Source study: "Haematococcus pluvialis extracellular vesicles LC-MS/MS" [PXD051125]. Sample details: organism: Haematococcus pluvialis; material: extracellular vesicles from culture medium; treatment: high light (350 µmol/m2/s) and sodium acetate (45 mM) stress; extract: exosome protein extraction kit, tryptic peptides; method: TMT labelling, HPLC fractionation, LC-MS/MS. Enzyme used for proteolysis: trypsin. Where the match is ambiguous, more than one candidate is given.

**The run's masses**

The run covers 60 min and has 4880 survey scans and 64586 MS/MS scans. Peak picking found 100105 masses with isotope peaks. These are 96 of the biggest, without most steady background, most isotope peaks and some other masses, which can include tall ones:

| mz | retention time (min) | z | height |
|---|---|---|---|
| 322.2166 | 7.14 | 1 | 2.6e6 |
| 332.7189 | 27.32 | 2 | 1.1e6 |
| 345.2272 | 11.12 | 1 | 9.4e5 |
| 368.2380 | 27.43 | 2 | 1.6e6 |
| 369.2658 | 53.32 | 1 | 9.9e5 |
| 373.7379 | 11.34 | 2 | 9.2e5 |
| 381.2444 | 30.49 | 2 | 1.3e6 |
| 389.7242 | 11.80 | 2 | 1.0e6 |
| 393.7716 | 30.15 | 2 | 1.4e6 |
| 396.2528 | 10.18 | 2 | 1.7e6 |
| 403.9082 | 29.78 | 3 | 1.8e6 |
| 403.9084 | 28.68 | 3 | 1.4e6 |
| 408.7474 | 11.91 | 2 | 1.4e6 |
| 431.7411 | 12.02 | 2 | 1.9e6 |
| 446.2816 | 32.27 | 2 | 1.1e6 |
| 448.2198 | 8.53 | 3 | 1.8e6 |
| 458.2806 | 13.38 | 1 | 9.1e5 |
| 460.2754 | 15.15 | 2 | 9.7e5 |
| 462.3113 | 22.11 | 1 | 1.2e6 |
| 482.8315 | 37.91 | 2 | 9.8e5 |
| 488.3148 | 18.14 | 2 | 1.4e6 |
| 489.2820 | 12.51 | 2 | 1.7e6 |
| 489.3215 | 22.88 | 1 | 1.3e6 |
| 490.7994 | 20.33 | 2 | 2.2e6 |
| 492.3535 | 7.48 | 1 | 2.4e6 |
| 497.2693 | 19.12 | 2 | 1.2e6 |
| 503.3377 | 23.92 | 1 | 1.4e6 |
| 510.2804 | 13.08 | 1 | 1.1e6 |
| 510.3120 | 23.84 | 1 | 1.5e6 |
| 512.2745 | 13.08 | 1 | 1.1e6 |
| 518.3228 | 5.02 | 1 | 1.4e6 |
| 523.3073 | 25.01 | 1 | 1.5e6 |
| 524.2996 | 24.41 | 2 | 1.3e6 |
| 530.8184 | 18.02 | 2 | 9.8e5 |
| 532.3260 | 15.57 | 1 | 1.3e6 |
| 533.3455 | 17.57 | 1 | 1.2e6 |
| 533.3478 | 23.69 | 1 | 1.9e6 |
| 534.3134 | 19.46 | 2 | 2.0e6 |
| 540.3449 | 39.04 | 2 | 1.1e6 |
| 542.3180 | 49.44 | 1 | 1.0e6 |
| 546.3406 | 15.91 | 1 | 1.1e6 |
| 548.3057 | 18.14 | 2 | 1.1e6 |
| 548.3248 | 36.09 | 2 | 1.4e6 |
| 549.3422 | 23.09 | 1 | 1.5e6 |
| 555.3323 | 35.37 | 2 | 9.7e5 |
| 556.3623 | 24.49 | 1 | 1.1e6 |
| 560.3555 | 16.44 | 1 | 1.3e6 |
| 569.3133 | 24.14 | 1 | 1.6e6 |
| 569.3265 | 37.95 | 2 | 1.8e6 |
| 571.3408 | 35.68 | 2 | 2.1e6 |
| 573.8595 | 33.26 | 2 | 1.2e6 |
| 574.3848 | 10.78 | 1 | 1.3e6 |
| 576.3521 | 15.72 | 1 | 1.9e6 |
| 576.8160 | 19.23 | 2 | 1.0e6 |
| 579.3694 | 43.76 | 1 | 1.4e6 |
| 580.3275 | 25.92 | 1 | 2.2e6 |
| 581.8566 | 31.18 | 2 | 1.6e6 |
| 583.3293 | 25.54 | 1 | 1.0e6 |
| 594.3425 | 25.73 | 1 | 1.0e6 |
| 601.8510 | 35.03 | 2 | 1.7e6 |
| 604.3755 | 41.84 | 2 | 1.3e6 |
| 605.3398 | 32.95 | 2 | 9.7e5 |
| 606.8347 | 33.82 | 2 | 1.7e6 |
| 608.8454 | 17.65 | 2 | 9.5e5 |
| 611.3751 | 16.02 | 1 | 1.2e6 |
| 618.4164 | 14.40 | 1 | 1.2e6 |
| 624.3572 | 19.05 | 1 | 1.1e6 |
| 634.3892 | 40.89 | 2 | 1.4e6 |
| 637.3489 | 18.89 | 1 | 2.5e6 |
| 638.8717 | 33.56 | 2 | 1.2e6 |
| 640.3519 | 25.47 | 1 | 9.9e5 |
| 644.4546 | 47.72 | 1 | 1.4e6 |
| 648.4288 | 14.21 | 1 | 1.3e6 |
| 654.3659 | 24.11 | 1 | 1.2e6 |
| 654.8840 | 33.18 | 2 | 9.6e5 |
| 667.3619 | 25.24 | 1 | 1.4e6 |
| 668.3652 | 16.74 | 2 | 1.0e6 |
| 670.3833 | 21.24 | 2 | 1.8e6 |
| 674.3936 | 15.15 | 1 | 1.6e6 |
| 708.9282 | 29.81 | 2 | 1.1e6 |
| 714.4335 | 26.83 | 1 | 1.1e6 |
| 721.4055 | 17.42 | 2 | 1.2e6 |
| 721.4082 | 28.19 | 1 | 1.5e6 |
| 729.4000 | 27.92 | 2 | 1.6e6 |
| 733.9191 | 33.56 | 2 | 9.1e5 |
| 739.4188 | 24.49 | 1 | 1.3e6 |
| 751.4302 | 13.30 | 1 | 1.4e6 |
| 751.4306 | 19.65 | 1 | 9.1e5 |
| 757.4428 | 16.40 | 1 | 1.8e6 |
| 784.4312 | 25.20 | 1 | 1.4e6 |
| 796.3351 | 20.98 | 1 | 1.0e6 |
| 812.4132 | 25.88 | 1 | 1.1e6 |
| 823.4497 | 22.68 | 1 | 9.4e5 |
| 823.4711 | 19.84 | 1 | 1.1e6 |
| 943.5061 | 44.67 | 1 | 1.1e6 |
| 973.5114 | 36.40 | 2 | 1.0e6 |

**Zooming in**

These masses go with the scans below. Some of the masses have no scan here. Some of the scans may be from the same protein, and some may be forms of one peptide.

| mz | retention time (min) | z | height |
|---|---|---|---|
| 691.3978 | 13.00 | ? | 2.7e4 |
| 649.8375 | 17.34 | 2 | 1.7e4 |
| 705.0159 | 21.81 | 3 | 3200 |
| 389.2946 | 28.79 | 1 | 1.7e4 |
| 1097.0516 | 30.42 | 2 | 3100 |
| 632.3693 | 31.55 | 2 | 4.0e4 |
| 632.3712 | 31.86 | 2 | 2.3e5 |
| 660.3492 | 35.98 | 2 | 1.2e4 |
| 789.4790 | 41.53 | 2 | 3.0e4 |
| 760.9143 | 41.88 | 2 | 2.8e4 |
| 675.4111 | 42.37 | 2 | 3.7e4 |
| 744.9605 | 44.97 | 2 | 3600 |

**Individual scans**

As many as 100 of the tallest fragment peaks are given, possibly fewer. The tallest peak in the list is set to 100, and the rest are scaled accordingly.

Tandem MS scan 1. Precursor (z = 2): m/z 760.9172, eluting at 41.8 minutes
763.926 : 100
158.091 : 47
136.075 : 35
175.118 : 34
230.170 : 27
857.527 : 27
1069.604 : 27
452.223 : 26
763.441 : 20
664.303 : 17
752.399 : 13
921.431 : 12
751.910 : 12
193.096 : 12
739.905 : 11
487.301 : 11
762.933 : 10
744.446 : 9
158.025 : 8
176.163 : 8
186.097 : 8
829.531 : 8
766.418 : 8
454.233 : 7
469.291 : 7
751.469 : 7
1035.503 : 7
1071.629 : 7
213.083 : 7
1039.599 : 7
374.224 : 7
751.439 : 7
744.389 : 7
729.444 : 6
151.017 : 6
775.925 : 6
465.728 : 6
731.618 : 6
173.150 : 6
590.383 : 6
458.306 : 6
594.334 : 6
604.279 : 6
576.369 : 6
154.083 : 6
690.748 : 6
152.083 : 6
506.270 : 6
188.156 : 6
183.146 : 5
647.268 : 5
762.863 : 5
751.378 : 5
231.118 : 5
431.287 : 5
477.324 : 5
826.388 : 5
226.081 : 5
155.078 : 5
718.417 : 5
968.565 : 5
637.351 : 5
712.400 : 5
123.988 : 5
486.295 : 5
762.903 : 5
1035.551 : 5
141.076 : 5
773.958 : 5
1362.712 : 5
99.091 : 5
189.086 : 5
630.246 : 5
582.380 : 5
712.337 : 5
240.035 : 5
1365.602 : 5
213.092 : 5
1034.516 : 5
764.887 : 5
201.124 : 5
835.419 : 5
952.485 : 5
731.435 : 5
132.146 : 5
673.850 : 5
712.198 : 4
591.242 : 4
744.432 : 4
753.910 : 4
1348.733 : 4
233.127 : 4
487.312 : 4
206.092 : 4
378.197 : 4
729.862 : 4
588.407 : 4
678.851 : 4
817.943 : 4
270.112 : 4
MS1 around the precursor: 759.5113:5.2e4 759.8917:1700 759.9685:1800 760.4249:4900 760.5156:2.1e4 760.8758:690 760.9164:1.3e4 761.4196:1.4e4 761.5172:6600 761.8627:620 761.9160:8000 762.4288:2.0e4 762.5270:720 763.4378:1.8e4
Assignment: (+229.16)-SGILSGLPDGYGR, probability 99%
Source protein: formate C-acetyltransferase (HaLaN_04619, A0A699YJ11, Haematococcus lacustris)
Marked peaks:
m/z 158.091: y1-NH3
m/z 136.075: imm Y
m/z 175.118: y1
m/z 230.170: tag ion
m/z 857.527: b7
m/z 1069.604: b9
m/z 452.223: y4
m/z 664.303: y6
m/z 752.399: prec-NH3 2+
m/z 921.431: y9
m/z 751.910: prec-H2O 2+
m/z 744.446: b6
m/z 829.531: a7
m/z 469.291: b3-H2O
m/z 374.224: b2
m/z 647.268: y6-NH3
m/z 582.380: b4-H2O
m/z 1034.516: y10
m/z 487.312: b3

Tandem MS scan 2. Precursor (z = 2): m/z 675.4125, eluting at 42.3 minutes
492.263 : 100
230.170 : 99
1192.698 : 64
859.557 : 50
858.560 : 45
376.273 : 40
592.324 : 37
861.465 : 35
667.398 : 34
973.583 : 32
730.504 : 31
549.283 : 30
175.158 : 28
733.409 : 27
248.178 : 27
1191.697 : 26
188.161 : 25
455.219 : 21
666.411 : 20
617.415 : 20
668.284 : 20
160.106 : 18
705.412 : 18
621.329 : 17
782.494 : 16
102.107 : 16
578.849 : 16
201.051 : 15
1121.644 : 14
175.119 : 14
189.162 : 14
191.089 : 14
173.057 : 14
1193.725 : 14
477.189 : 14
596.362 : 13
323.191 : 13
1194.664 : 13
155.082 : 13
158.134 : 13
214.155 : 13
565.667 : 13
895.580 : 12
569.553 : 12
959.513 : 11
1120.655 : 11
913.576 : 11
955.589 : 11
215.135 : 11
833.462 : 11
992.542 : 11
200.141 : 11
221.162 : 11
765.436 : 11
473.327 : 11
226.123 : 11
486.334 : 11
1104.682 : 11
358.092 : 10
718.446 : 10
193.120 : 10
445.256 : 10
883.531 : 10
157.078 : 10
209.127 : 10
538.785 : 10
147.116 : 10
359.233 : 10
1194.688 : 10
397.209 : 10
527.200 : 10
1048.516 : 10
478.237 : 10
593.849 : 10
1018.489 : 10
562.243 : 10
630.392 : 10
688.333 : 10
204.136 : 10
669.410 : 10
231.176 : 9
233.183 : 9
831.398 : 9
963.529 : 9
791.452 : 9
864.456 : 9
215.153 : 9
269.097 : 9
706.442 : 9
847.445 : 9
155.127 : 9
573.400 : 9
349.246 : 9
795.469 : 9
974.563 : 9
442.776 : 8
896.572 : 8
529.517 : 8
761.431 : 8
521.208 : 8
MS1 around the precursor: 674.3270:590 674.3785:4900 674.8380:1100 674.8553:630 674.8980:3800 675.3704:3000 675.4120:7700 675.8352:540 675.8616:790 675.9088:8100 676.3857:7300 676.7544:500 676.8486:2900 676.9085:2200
Assignment: (+229.16)-FDGALQLK(+229.16), probability 99%
Source protein: RPA_C domain-containing protein (HaLaN_16100, A0A699ZT91, Haematococcus lacustris)
Marked peaks:
m/z 492.263: b2
m/z 230.170: tag ion
m/z 859.557: y6 M+1
m/z 858.560: y6
m/z 376.273: y1
m/z 861.465: b6
m/z 973.583: y7
m/z 730.504: y4
m/z 549.283: b3
m/z 733.409: b5
m/z 666.411: prec-H2O 2+
m/z 617.415: y3
m/z 705.412: a5
m/z 955.589: y7-H2O
m/z 231.176: tag ion M+1
m/z 349.246: a1
m/z 974.563: b7

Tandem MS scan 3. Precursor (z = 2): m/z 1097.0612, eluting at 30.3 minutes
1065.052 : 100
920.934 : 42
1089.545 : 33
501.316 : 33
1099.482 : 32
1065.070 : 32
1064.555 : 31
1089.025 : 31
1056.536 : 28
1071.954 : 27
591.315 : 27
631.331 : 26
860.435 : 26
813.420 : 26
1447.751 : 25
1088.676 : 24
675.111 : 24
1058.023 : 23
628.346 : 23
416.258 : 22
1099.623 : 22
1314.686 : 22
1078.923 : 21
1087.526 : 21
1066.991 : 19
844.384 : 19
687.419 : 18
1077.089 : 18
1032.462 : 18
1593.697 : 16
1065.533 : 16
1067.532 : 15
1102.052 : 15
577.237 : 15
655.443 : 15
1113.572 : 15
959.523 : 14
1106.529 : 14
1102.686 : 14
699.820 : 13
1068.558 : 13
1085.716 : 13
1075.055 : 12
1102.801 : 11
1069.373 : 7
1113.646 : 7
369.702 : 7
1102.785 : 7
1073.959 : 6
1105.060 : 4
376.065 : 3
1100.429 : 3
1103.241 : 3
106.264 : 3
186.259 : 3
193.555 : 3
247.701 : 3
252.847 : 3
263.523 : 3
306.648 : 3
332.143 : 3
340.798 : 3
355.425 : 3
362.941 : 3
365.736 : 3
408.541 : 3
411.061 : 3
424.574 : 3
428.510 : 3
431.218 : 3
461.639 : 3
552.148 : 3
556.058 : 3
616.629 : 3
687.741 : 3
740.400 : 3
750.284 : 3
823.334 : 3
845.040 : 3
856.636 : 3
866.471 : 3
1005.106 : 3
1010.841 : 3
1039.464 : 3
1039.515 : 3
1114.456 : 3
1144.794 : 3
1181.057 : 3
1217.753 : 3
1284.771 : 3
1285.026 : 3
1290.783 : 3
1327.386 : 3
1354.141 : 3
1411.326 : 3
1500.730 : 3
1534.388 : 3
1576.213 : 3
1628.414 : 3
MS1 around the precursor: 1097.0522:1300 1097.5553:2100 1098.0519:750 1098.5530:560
Assignment: unknown

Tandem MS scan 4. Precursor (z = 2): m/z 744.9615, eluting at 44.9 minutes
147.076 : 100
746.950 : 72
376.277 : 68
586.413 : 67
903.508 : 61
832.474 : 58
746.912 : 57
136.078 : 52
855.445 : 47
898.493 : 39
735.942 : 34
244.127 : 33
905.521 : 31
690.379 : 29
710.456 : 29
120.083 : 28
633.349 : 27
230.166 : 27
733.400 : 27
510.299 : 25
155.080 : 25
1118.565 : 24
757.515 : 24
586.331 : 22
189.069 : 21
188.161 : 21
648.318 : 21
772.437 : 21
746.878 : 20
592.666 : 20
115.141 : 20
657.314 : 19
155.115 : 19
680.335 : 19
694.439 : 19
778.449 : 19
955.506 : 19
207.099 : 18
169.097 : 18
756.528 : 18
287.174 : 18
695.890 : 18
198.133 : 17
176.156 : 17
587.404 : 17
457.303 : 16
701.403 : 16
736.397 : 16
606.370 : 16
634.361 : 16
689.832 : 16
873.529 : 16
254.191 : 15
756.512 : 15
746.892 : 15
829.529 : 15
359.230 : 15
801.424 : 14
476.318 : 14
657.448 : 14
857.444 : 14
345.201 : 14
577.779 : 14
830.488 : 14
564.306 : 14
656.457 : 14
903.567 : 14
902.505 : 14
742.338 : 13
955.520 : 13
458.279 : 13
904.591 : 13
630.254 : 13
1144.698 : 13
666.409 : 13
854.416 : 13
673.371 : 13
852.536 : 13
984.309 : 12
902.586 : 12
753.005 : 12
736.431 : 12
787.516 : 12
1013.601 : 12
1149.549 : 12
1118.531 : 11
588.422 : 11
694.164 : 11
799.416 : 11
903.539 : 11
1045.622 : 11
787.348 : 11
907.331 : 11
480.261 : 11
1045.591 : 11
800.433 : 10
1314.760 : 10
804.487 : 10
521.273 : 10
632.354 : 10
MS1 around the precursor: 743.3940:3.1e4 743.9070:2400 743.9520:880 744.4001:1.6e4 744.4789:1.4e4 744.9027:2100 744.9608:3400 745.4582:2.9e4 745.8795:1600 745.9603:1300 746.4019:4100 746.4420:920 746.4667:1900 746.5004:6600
Assignment: (+229.16)-DIQFVAPIK(+229.16), probability 99%
Source protein: VASt domain-containing protein (HaLaN_17763, A0A699ZDD1, Haematococcus lacustris)
Marked peaks:
m/z 376.277: y1
m/z 586.413: y3
m/z 903.508: b6
m/z 832.474: b5
m/z 120.083: imm F
m/z 733.400: b4
m/z 586.331: b3
m/z 756.512: y5
m/z 657.448: y4
m/z 345.201: b1
m/z 458.279: b2

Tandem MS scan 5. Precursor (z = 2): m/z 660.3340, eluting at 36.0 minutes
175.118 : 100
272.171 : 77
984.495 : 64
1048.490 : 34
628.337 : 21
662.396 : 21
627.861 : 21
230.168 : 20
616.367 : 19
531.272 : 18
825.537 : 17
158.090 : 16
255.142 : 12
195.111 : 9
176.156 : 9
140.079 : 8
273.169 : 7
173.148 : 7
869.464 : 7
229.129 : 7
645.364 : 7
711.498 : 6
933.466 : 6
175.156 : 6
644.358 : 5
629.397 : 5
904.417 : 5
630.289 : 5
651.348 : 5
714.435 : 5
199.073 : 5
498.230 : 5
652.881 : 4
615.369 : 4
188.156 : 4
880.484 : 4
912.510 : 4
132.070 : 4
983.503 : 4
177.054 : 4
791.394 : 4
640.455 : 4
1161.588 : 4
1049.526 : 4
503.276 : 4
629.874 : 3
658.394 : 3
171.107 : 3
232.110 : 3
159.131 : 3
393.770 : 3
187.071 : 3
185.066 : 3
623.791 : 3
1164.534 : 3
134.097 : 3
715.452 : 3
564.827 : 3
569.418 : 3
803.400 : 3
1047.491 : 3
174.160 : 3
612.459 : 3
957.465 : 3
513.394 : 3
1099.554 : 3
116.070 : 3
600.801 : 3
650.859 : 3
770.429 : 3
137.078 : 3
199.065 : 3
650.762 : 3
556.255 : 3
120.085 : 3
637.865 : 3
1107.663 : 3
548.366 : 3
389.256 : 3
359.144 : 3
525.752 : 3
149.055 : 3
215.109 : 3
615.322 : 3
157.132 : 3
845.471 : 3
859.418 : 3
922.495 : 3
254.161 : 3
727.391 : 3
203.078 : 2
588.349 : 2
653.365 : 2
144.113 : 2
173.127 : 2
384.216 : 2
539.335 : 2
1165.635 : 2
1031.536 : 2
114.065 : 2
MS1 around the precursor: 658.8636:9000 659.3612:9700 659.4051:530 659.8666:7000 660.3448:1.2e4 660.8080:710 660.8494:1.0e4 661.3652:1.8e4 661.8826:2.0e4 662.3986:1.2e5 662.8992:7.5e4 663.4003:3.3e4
Assignment: (+229.16)-WDIM(+15.99)AADPR, probability 99%
Source protein: VASt domain-containing protein (HaLaN_17763, A0A699ZDD1, Haematococcus lacustris)
Marked peaks:
m/z 175.118: y1
m/z 272.171: y2
m/z 984.495: b7-CH4SO
m/z 1048.490: b7
m/z 628.337: prec-CH4SO 2+
m/z 230.168: tag ion
m/z 616.367: a3
m/z 531.272: b2
m/z 158.090: y1-NH3
m/z 255.142: y2-NH3
m/z 869.464: b6-CH4SO
m/z 933.466: b6
m/z 644.358: b3
m/z 904.417: y8
m/z 791.394: b4
m/z 503.276: a2
m/z 254.161: y2-H2O
m/z 727.391: b4-CH4SO

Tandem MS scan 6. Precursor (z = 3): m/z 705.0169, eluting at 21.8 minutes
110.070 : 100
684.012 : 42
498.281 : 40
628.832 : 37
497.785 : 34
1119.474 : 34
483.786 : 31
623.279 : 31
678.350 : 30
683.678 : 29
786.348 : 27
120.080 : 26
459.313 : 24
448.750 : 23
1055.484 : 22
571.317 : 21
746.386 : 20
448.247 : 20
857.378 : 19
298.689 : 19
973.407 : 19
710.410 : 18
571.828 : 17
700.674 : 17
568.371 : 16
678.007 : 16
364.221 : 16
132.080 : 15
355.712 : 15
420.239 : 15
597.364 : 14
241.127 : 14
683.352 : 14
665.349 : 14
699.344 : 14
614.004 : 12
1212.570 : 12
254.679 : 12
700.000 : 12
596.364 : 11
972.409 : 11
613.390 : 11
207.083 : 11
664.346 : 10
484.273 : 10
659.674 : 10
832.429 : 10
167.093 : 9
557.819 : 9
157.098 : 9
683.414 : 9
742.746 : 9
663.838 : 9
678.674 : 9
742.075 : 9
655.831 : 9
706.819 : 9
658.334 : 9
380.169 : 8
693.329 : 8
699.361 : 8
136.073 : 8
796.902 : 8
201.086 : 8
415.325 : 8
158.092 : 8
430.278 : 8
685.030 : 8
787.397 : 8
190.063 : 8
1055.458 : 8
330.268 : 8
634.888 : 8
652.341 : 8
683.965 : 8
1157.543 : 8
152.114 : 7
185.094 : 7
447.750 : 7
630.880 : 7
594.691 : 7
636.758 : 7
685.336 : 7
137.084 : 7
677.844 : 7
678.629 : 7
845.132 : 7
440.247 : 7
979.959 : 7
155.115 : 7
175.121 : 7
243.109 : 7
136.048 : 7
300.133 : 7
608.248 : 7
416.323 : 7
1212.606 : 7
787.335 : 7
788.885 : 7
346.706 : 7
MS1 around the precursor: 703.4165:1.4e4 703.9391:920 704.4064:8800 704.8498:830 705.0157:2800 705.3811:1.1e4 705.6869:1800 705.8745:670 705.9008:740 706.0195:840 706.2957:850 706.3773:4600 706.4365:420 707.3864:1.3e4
Assignment: K(+229.16)THNQGVFDAYTAEM(+15.99)R, probability 70%; or (+229.16)-KTHNQGVFDAYTAEM(+15.99)R, probability 25%
Source protein: formate C-acetyltransferase (HaLaN_04619, A0A699YJ11, Haematococcus lacustris)
Marked peaks under the best match:
m/z 110.070: imm H
m/z 684.012: prec-CH4SO 3+ M+1
m/z 628.832: b9 2+
m/z 497.785: b7 2+
m/z 1119.474: y9
m/z 623.279: y5
m/z 683.678: prec-CH4SO 3+
m/z 786.348: y6
m/z 120.080: imm F
m/z 459.313: b2
m/z 1055.484: y9-CH4SO
m/z 571.317: b8 2+
m/z 448.247: b6 2+
m/z 857.378: y7
m/z 298.689: b3 2+
m/z 710.410: b4
m/z 568.371: a3
m/z 355.712: b4 2+
m/z 699.344: prec-NH3 3+
m/z 596.364: b3
m/z 972.409: y8
m/z 664.346: b10 2+
m/z 655.831: b10-NH3 2+
m/z 380.169: HNQ internal
m/z 136.073: imm Y
m/z 158.092: y1-NH3
m/z 787.397: b12-H2O 2+
m/z 330.268: a1
m/z 175.121: y1
m/z 346.706: b4-H2O 2+

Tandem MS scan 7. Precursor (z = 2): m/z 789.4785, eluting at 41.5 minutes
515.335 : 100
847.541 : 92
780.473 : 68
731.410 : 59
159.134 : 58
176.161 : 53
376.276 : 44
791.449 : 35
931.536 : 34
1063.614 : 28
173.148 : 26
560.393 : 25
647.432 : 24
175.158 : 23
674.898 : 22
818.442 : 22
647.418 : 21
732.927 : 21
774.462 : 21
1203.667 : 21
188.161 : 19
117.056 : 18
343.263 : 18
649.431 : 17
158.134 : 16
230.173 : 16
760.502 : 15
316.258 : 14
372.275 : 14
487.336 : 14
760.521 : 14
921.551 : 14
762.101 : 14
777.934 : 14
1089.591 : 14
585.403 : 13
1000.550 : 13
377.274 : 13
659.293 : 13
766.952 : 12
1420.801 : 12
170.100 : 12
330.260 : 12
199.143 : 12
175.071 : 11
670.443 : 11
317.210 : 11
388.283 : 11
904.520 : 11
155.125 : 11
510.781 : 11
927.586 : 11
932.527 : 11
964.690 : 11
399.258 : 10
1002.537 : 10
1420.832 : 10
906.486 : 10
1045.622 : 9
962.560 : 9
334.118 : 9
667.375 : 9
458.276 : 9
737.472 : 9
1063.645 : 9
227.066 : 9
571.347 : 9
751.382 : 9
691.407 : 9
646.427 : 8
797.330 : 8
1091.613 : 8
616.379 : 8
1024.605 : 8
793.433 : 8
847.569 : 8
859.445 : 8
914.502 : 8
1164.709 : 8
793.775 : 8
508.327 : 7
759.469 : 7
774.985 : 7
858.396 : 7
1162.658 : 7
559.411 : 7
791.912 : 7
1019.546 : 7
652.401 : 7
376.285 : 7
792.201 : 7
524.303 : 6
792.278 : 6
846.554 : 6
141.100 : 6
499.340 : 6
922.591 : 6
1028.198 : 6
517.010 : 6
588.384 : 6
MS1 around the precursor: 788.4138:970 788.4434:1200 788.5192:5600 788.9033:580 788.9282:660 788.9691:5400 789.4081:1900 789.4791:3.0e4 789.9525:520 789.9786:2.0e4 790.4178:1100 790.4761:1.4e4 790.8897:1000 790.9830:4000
Assignment: (+229.16)-SVVTDSLSAIK(+229.16), probability 99%
Source protein: formate C-acetyltransferase (HaLaN_04619, A0A699YJ11, Haematococcus lacustris)
Marked peaks:
m/z 515.335: b3
m/z 847.541: y6
m/z 780.473: prec-H2O 2+
m/z 731.410: b5
m/z 376.276: y1
m/z 931.536: b7
m/z 1063.614: y8
m/z 560.393: y3
m/z 647.432: y4
m/z 818.442: b6
m/z 487.336: a3
m/z 760.521: y5
m/z 1089.591: b9
m/z 1000.550: b8-H2O
m/z 1045.622: y8-H2O
m/z 962.560: y7
m/z 616.379: b4

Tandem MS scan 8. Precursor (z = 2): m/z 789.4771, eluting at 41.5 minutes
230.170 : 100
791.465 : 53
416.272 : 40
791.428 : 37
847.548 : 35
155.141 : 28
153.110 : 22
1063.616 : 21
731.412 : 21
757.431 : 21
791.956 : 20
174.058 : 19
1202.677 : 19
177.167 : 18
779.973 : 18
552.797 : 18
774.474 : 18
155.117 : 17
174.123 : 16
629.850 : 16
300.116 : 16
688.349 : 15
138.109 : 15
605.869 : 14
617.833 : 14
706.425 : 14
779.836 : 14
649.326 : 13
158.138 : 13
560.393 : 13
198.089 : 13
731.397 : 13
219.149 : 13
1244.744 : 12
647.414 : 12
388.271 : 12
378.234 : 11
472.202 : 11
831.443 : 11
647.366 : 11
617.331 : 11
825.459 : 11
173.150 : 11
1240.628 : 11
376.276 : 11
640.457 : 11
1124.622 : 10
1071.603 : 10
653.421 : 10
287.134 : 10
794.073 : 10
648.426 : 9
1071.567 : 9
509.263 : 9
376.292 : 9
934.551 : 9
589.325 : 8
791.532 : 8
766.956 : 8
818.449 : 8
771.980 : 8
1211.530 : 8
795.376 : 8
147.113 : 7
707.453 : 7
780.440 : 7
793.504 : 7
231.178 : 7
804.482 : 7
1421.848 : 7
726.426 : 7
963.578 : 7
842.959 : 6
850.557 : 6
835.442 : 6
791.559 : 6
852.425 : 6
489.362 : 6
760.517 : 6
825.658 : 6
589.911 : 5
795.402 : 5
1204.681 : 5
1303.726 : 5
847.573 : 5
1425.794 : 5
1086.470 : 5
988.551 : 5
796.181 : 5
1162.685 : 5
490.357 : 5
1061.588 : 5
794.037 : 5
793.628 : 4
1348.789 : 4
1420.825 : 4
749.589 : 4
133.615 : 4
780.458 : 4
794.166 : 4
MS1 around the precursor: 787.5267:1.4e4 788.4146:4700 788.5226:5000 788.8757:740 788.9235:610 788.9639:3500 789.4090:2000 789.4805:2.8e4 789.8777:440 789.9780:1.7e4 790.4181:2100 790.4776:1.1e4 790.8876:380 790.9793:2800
Same precursor as scan 7 and at about the same time. The peaks in common include that scan's b5, b6, y1, y3, y5, y6 and y8.
Assignment: (+229.16)-SVVTDSLSAIK(+229.16), probability 99%
Source protein: formate C-acetyltransferase (HaLaN_04619, A0A699YJ11, Haematococcus lacustris)
Marked peaks:
m/z 230.170: tag ion
m/z 416.272: b2
m/z 847.548: y6
m/z 1063.616: y8
m/z 731.412: b5
m/z 1202.677: b10
m/z 560.393: y3
m/z 1244.744: y10-NH3
m/z 388.271: a2
m/z 376.276: y1
m/z 1071.603: b9-H2O
m/z 818.449: b6
m/z 489.362: y2
m/z 760.517: y5
m/z 1162.685: y9

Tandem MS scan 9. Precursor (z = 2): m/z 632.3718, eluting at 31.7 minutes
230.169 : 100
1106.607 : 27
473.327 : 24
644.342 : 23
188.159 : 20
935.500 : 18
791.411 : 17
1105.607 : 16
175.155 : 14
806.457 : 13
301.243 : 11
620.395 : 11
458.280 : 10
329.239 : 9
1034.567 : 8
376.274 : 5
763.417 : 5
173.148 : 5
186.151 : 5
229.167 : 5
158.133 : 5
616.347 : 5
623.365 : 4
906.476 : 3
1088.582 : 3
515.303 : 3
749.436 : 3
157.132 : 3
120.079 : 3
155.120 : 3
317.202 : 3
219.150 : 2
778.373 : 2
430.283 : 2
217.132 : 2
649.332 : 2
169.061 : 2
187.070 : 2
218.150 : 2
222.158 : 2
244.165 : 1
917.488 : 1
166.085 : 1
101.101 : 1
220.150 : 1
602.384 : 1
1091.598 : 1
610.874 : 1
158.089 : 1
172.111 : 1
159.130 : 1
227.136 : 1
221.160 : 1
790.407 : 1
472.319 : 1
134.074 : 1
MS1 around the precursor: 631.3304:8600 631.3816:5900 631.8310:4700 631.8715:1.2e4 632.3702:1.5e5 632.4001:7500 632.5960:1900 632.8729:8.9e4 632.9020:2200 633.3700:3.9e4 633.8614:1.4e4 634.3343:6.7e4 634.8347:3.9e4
Assignment: (+229.16)-VEGEFPK(+229.16), probability 99%
Source protein: formate C-acetyltransferase (HaLaN_04619, A0A699YJ11, Haematococcus lacustris)
Marked peaks:
m/z 230.169: tag ion
m/z 473.327: y2
m/z 644.342: b4
m/z 935.500: y6
m/z 791.411: b5
m/z 806.457: y5
m/z 301.243: a1
m/z 620.395: y3
m/z 458.280: b2
m/z 329.239: b1
m/z 376.274: y1
m/z 763.417: a5
m/z 616.347: a4
m/z 623.365: prec-H2O 2+
m/z 515.303: b3
m/z 749.436: y4
m/z 120.079: imm F
m/z 430.283: a2
m/z 917.488: y6-H2O
m/z 602.384: y3-H2O

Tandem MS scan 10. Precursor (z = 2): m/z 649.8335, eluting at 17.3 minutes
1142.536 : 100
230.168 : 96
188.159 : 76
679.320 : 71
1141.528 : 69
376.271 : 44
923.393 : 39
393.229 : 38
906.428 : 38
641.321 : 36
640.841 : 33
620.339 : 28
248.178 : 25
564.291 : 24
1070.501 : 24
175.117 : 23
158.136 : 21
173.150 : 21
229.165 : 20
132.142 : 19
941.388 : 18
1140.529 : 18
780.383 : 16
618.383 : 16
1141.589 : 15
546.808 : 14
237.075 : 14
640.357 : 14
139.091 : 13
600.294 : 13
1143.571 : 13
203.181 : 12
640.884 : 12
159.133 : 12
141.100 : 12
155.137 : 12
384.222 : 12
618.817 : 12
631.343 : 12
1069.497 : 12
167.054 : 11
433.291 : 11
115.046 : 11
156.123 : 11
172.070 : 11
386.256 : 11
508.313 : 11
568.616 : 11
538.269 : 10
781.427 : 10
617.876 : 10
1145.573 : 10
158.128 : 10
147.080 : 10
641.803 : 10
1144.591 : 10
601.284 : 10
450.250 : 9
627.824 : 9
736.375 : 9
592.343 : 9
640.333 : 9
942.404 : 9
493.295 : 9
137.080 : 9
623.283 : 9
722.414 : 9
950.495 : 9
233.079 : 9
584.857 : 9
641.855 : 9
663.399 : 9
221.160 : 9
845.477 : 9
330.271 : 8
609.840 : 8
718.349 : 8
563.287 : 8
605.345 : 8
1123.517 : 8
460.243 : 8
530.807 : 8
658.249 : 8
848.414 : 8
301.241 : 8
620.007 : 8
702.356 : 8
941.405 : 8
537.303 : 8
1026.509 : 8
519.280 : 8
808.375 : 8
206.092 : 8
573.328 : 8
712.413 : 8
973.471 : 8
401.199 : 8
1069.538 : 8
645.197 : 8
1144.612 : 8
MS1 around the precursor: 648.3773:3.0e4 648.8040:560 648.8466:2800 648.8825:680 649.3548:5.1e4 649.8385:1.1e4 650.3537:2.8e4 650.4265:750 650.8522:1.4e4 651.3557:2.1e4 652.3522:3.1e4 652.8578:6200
Assignment: (+229.16)-YGNDEDK(+229.16), probability 95%
Source protein: formate C-acetyltransferase (HaLaN_04619, A0A699YJ11, Haematococcus lacustris)
Marked peaks:
m/z 230.168: tag ion
m/z 679.320: b4
m/z 376.271: y1
m/z 923.393: b6
m/z 393.229: b1
m/z 906.428: y6
m/z 641.321: prec-NH3 2+
m/z 620.339: y3
m/z 564.291: b3
m/z 450.250: b2

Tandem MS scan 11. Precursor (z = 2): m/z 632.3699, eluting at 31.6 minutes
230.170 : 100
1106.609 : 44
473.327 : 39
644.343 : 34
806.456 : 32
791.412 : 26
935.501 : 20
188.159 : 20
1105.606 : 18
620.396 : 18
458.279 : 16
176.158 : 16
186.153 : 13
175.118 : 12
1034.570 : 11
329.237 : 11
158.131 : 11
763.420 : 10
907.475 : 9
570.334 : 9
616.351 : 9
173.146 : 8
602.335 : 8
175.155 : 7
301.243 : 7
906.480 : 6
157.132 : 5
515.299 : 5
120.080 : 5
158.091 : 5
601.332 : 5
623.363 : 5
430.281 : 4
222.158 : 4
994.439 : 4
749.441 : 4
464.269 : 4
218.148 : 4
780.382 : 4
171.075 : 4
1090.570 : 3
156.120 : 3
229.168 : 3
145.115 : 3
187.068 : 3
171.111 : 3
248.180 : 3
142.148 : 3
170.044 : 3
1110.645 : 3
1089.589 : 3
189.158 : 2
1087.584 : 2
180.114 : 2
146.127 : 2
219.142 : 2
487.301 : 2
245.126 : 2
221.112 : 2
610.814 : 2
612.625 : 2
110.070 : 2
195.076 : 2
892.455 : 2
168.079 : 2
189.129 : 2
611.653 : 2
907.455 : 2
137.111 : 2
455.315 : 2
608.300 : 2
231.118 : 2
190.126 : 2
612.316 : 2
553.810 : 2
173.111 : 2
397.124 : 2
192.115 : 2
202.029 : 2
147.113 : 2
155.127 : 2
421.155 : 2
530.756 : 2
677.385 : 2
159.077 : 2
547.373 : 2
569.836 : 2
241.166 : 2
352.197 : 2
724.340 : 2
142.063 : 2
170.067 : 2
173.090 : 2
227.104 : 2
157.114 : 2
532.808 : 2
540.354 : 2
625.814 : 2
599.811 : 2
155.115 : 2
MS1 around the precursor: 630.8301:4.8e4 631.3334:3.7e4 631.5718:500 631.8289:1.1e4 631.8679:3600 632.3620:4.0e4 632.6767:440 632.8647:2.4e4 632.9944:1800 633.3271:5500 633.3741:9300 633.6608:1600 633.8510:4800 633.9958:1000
The same precursor as scan 9 and at about the same time. The peaks in common include that scan's b3, b4, b5, y2, y3, y4, y5 and y6.
Assignment: (+229.16)-VEGEFPK(+229.16), probability 95%
Source protein: formate C-acetyltransferase (HaLaN_04619, A0A699YJ11, Haematococcus lacustris)
Marked peaks:
m/z 230.170: tag ion
m/z 473.327: y2
m/z 644.343: b4
m/z 806.456: y5
m/z 791.412: b5
m/z 935.501: y6
m/z 620.396: y3
m/z 458.279: b2
m/z 329.237: b1
m/z 763.420: a5
m/z 616.351: a4
m/z 301.243: a1
m/z 515.299: b3
m/z 120.080: imm F
m/z 623.363: prec-H2O 2+
m/z 430.281: a2
m/z 749.441: y4
m/z 487.301: a3
m/z 455.315: y2-H2O

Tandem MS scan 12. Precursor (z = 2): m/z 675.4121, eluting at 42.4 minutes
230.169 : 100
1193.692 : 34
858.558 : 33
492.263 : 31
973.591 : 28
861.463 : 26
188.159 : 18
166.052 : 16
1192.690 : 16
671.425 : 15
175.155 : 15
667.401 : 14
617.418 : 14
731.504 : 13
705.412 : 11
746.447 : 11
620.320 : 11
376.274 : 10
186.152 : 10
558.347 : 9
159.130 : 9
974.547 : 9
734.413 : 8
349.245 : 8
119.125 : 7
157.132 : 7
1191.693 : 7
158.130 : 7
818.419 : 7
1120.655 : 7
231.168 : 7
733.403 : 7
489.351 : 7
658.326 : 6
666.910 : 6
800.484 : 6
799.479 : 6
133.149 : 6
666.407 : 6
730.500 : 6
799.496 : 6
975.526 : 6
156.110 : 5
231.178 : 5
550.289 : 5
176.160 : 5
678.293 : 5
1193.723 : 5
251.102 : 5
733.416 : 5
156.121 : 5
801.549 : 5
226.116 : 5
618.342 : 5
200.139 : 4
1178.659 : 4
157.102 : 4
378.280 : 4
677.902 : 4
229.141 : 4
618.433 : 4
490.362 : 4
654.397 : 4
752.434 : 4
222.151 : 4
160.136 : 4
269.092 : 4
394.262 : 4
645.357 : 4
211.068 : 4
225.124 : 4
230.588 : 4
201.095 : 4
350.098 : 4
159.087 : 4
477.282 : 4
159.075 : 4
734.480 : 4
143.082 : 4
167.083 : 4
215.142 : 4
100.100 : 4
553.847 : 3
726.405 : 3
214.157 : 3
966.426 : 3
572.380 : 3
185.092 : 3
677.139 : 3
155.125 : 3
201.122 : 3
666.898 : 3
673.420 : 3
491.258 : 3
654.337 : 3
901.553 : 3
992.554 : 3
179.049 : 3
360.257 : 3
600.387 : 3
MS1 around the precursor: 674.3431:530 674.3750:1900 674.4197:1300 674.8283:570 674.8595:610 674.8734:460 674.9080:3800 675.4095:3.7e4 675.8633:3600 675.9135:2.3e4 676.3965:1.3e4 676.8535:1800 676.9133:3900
Same precursor as scan 2 and at about the same time. Recurring here: scan 2's b5, b6, b7, y1, y3, y4, y6 and y7.
Assignment: (+229.16)-FDGALQLK(+229.16), probability 99%
Source protein: RPA_C domain-containing protein (HaLaN_16100, A0A699ZT91, Haematococcus lacustris)
Marked peaks:
m/z 230.169: tag ion
m/z 858.558: y6
m/z 492.263: b2
m/z 973.591: y7
m/z 861.463: b6
m/z 617.418: y3
m/z 705.412: a5
m/z 620.320: b4
m/z 376.274: y1
m/z 974.547: b7
m/z 349.245: a1
m/z 733.403: b5
m/z 666.910: prec-H2O 2+ M+1
m/z 666.407: prec-H2O 2+
m/z 730.500: y4
m/z 666.898: prec-NH3 2+
m/z 600.387: y3-NH3

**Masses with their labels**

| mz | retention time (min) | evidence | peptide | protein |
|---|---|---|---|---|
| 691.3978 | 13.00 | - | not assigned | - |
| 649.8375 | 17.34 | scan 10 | (+229.16)-YGNDEDK(+229.16) | formate C-acetyltransferase (A0A699YJ11) |
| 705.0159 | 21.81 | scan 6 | K(+229.16)THNQGVFDAYTAEM(+15.99)R (site uncertain) | formate C-acetyltransferase (A0A699YJ11) |
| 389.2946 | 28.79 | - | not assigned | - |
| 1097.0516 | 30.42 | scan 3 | not assigned | - |
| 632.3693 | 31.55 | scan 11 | (+229.16)-VEGEFPK(+229.16) | formate C-acetyltransferase (A0A699YJ11) |
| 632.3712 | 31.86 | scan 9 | (+229.16)-VEGEFPK(+229.16) | formate C-acetyltransferase (A0A699YJ11) |
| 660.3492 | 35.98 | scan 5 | (+229.16)-WDIM(+15.99)AADPR | VASt domain-containing protein (A0A699ZDD1) |
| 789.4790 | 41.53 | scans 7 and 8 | (+229.16)-SVVTDSLSAIK(+229.16) | formate C-acetyltransferase (A0A699YJ11) |
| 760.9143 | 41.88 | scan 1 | (+229.16)-SGILSGLPDGYGR | formate C-acetyltransferase (A0A699YJ11) |
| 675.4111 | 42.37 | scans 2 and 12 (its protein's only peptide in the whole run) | (+229.16)-FDGALQLK(+229.16) | RPA_C domain-containing protein (A0A699ZT91) (rests on one peptide) |
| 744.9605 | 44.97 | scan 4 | (+229.16)-DIQFVAPIK(+229.16) | VASt domain-containing protein (A0A699ZDD1) |

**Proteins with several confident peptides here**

- Scans 1, 6, 7, 8, 9, 10 and 11: 5 peptides of formate C-acetyltransferase (HaLaN_04619, A0A699YJ11, Haematococcus lacustris). These scans cover residues 128-143, 148-160, 475-485 and 504-517 of its 681 residues.
- Scans 4 and 5: 2 peptides of VASt domain-containing protein (HaLaN_17763, A0A699ZDD1, Haematococcus lacustris). These scans cover residues 78-86 and 136-144 of its 158 residues.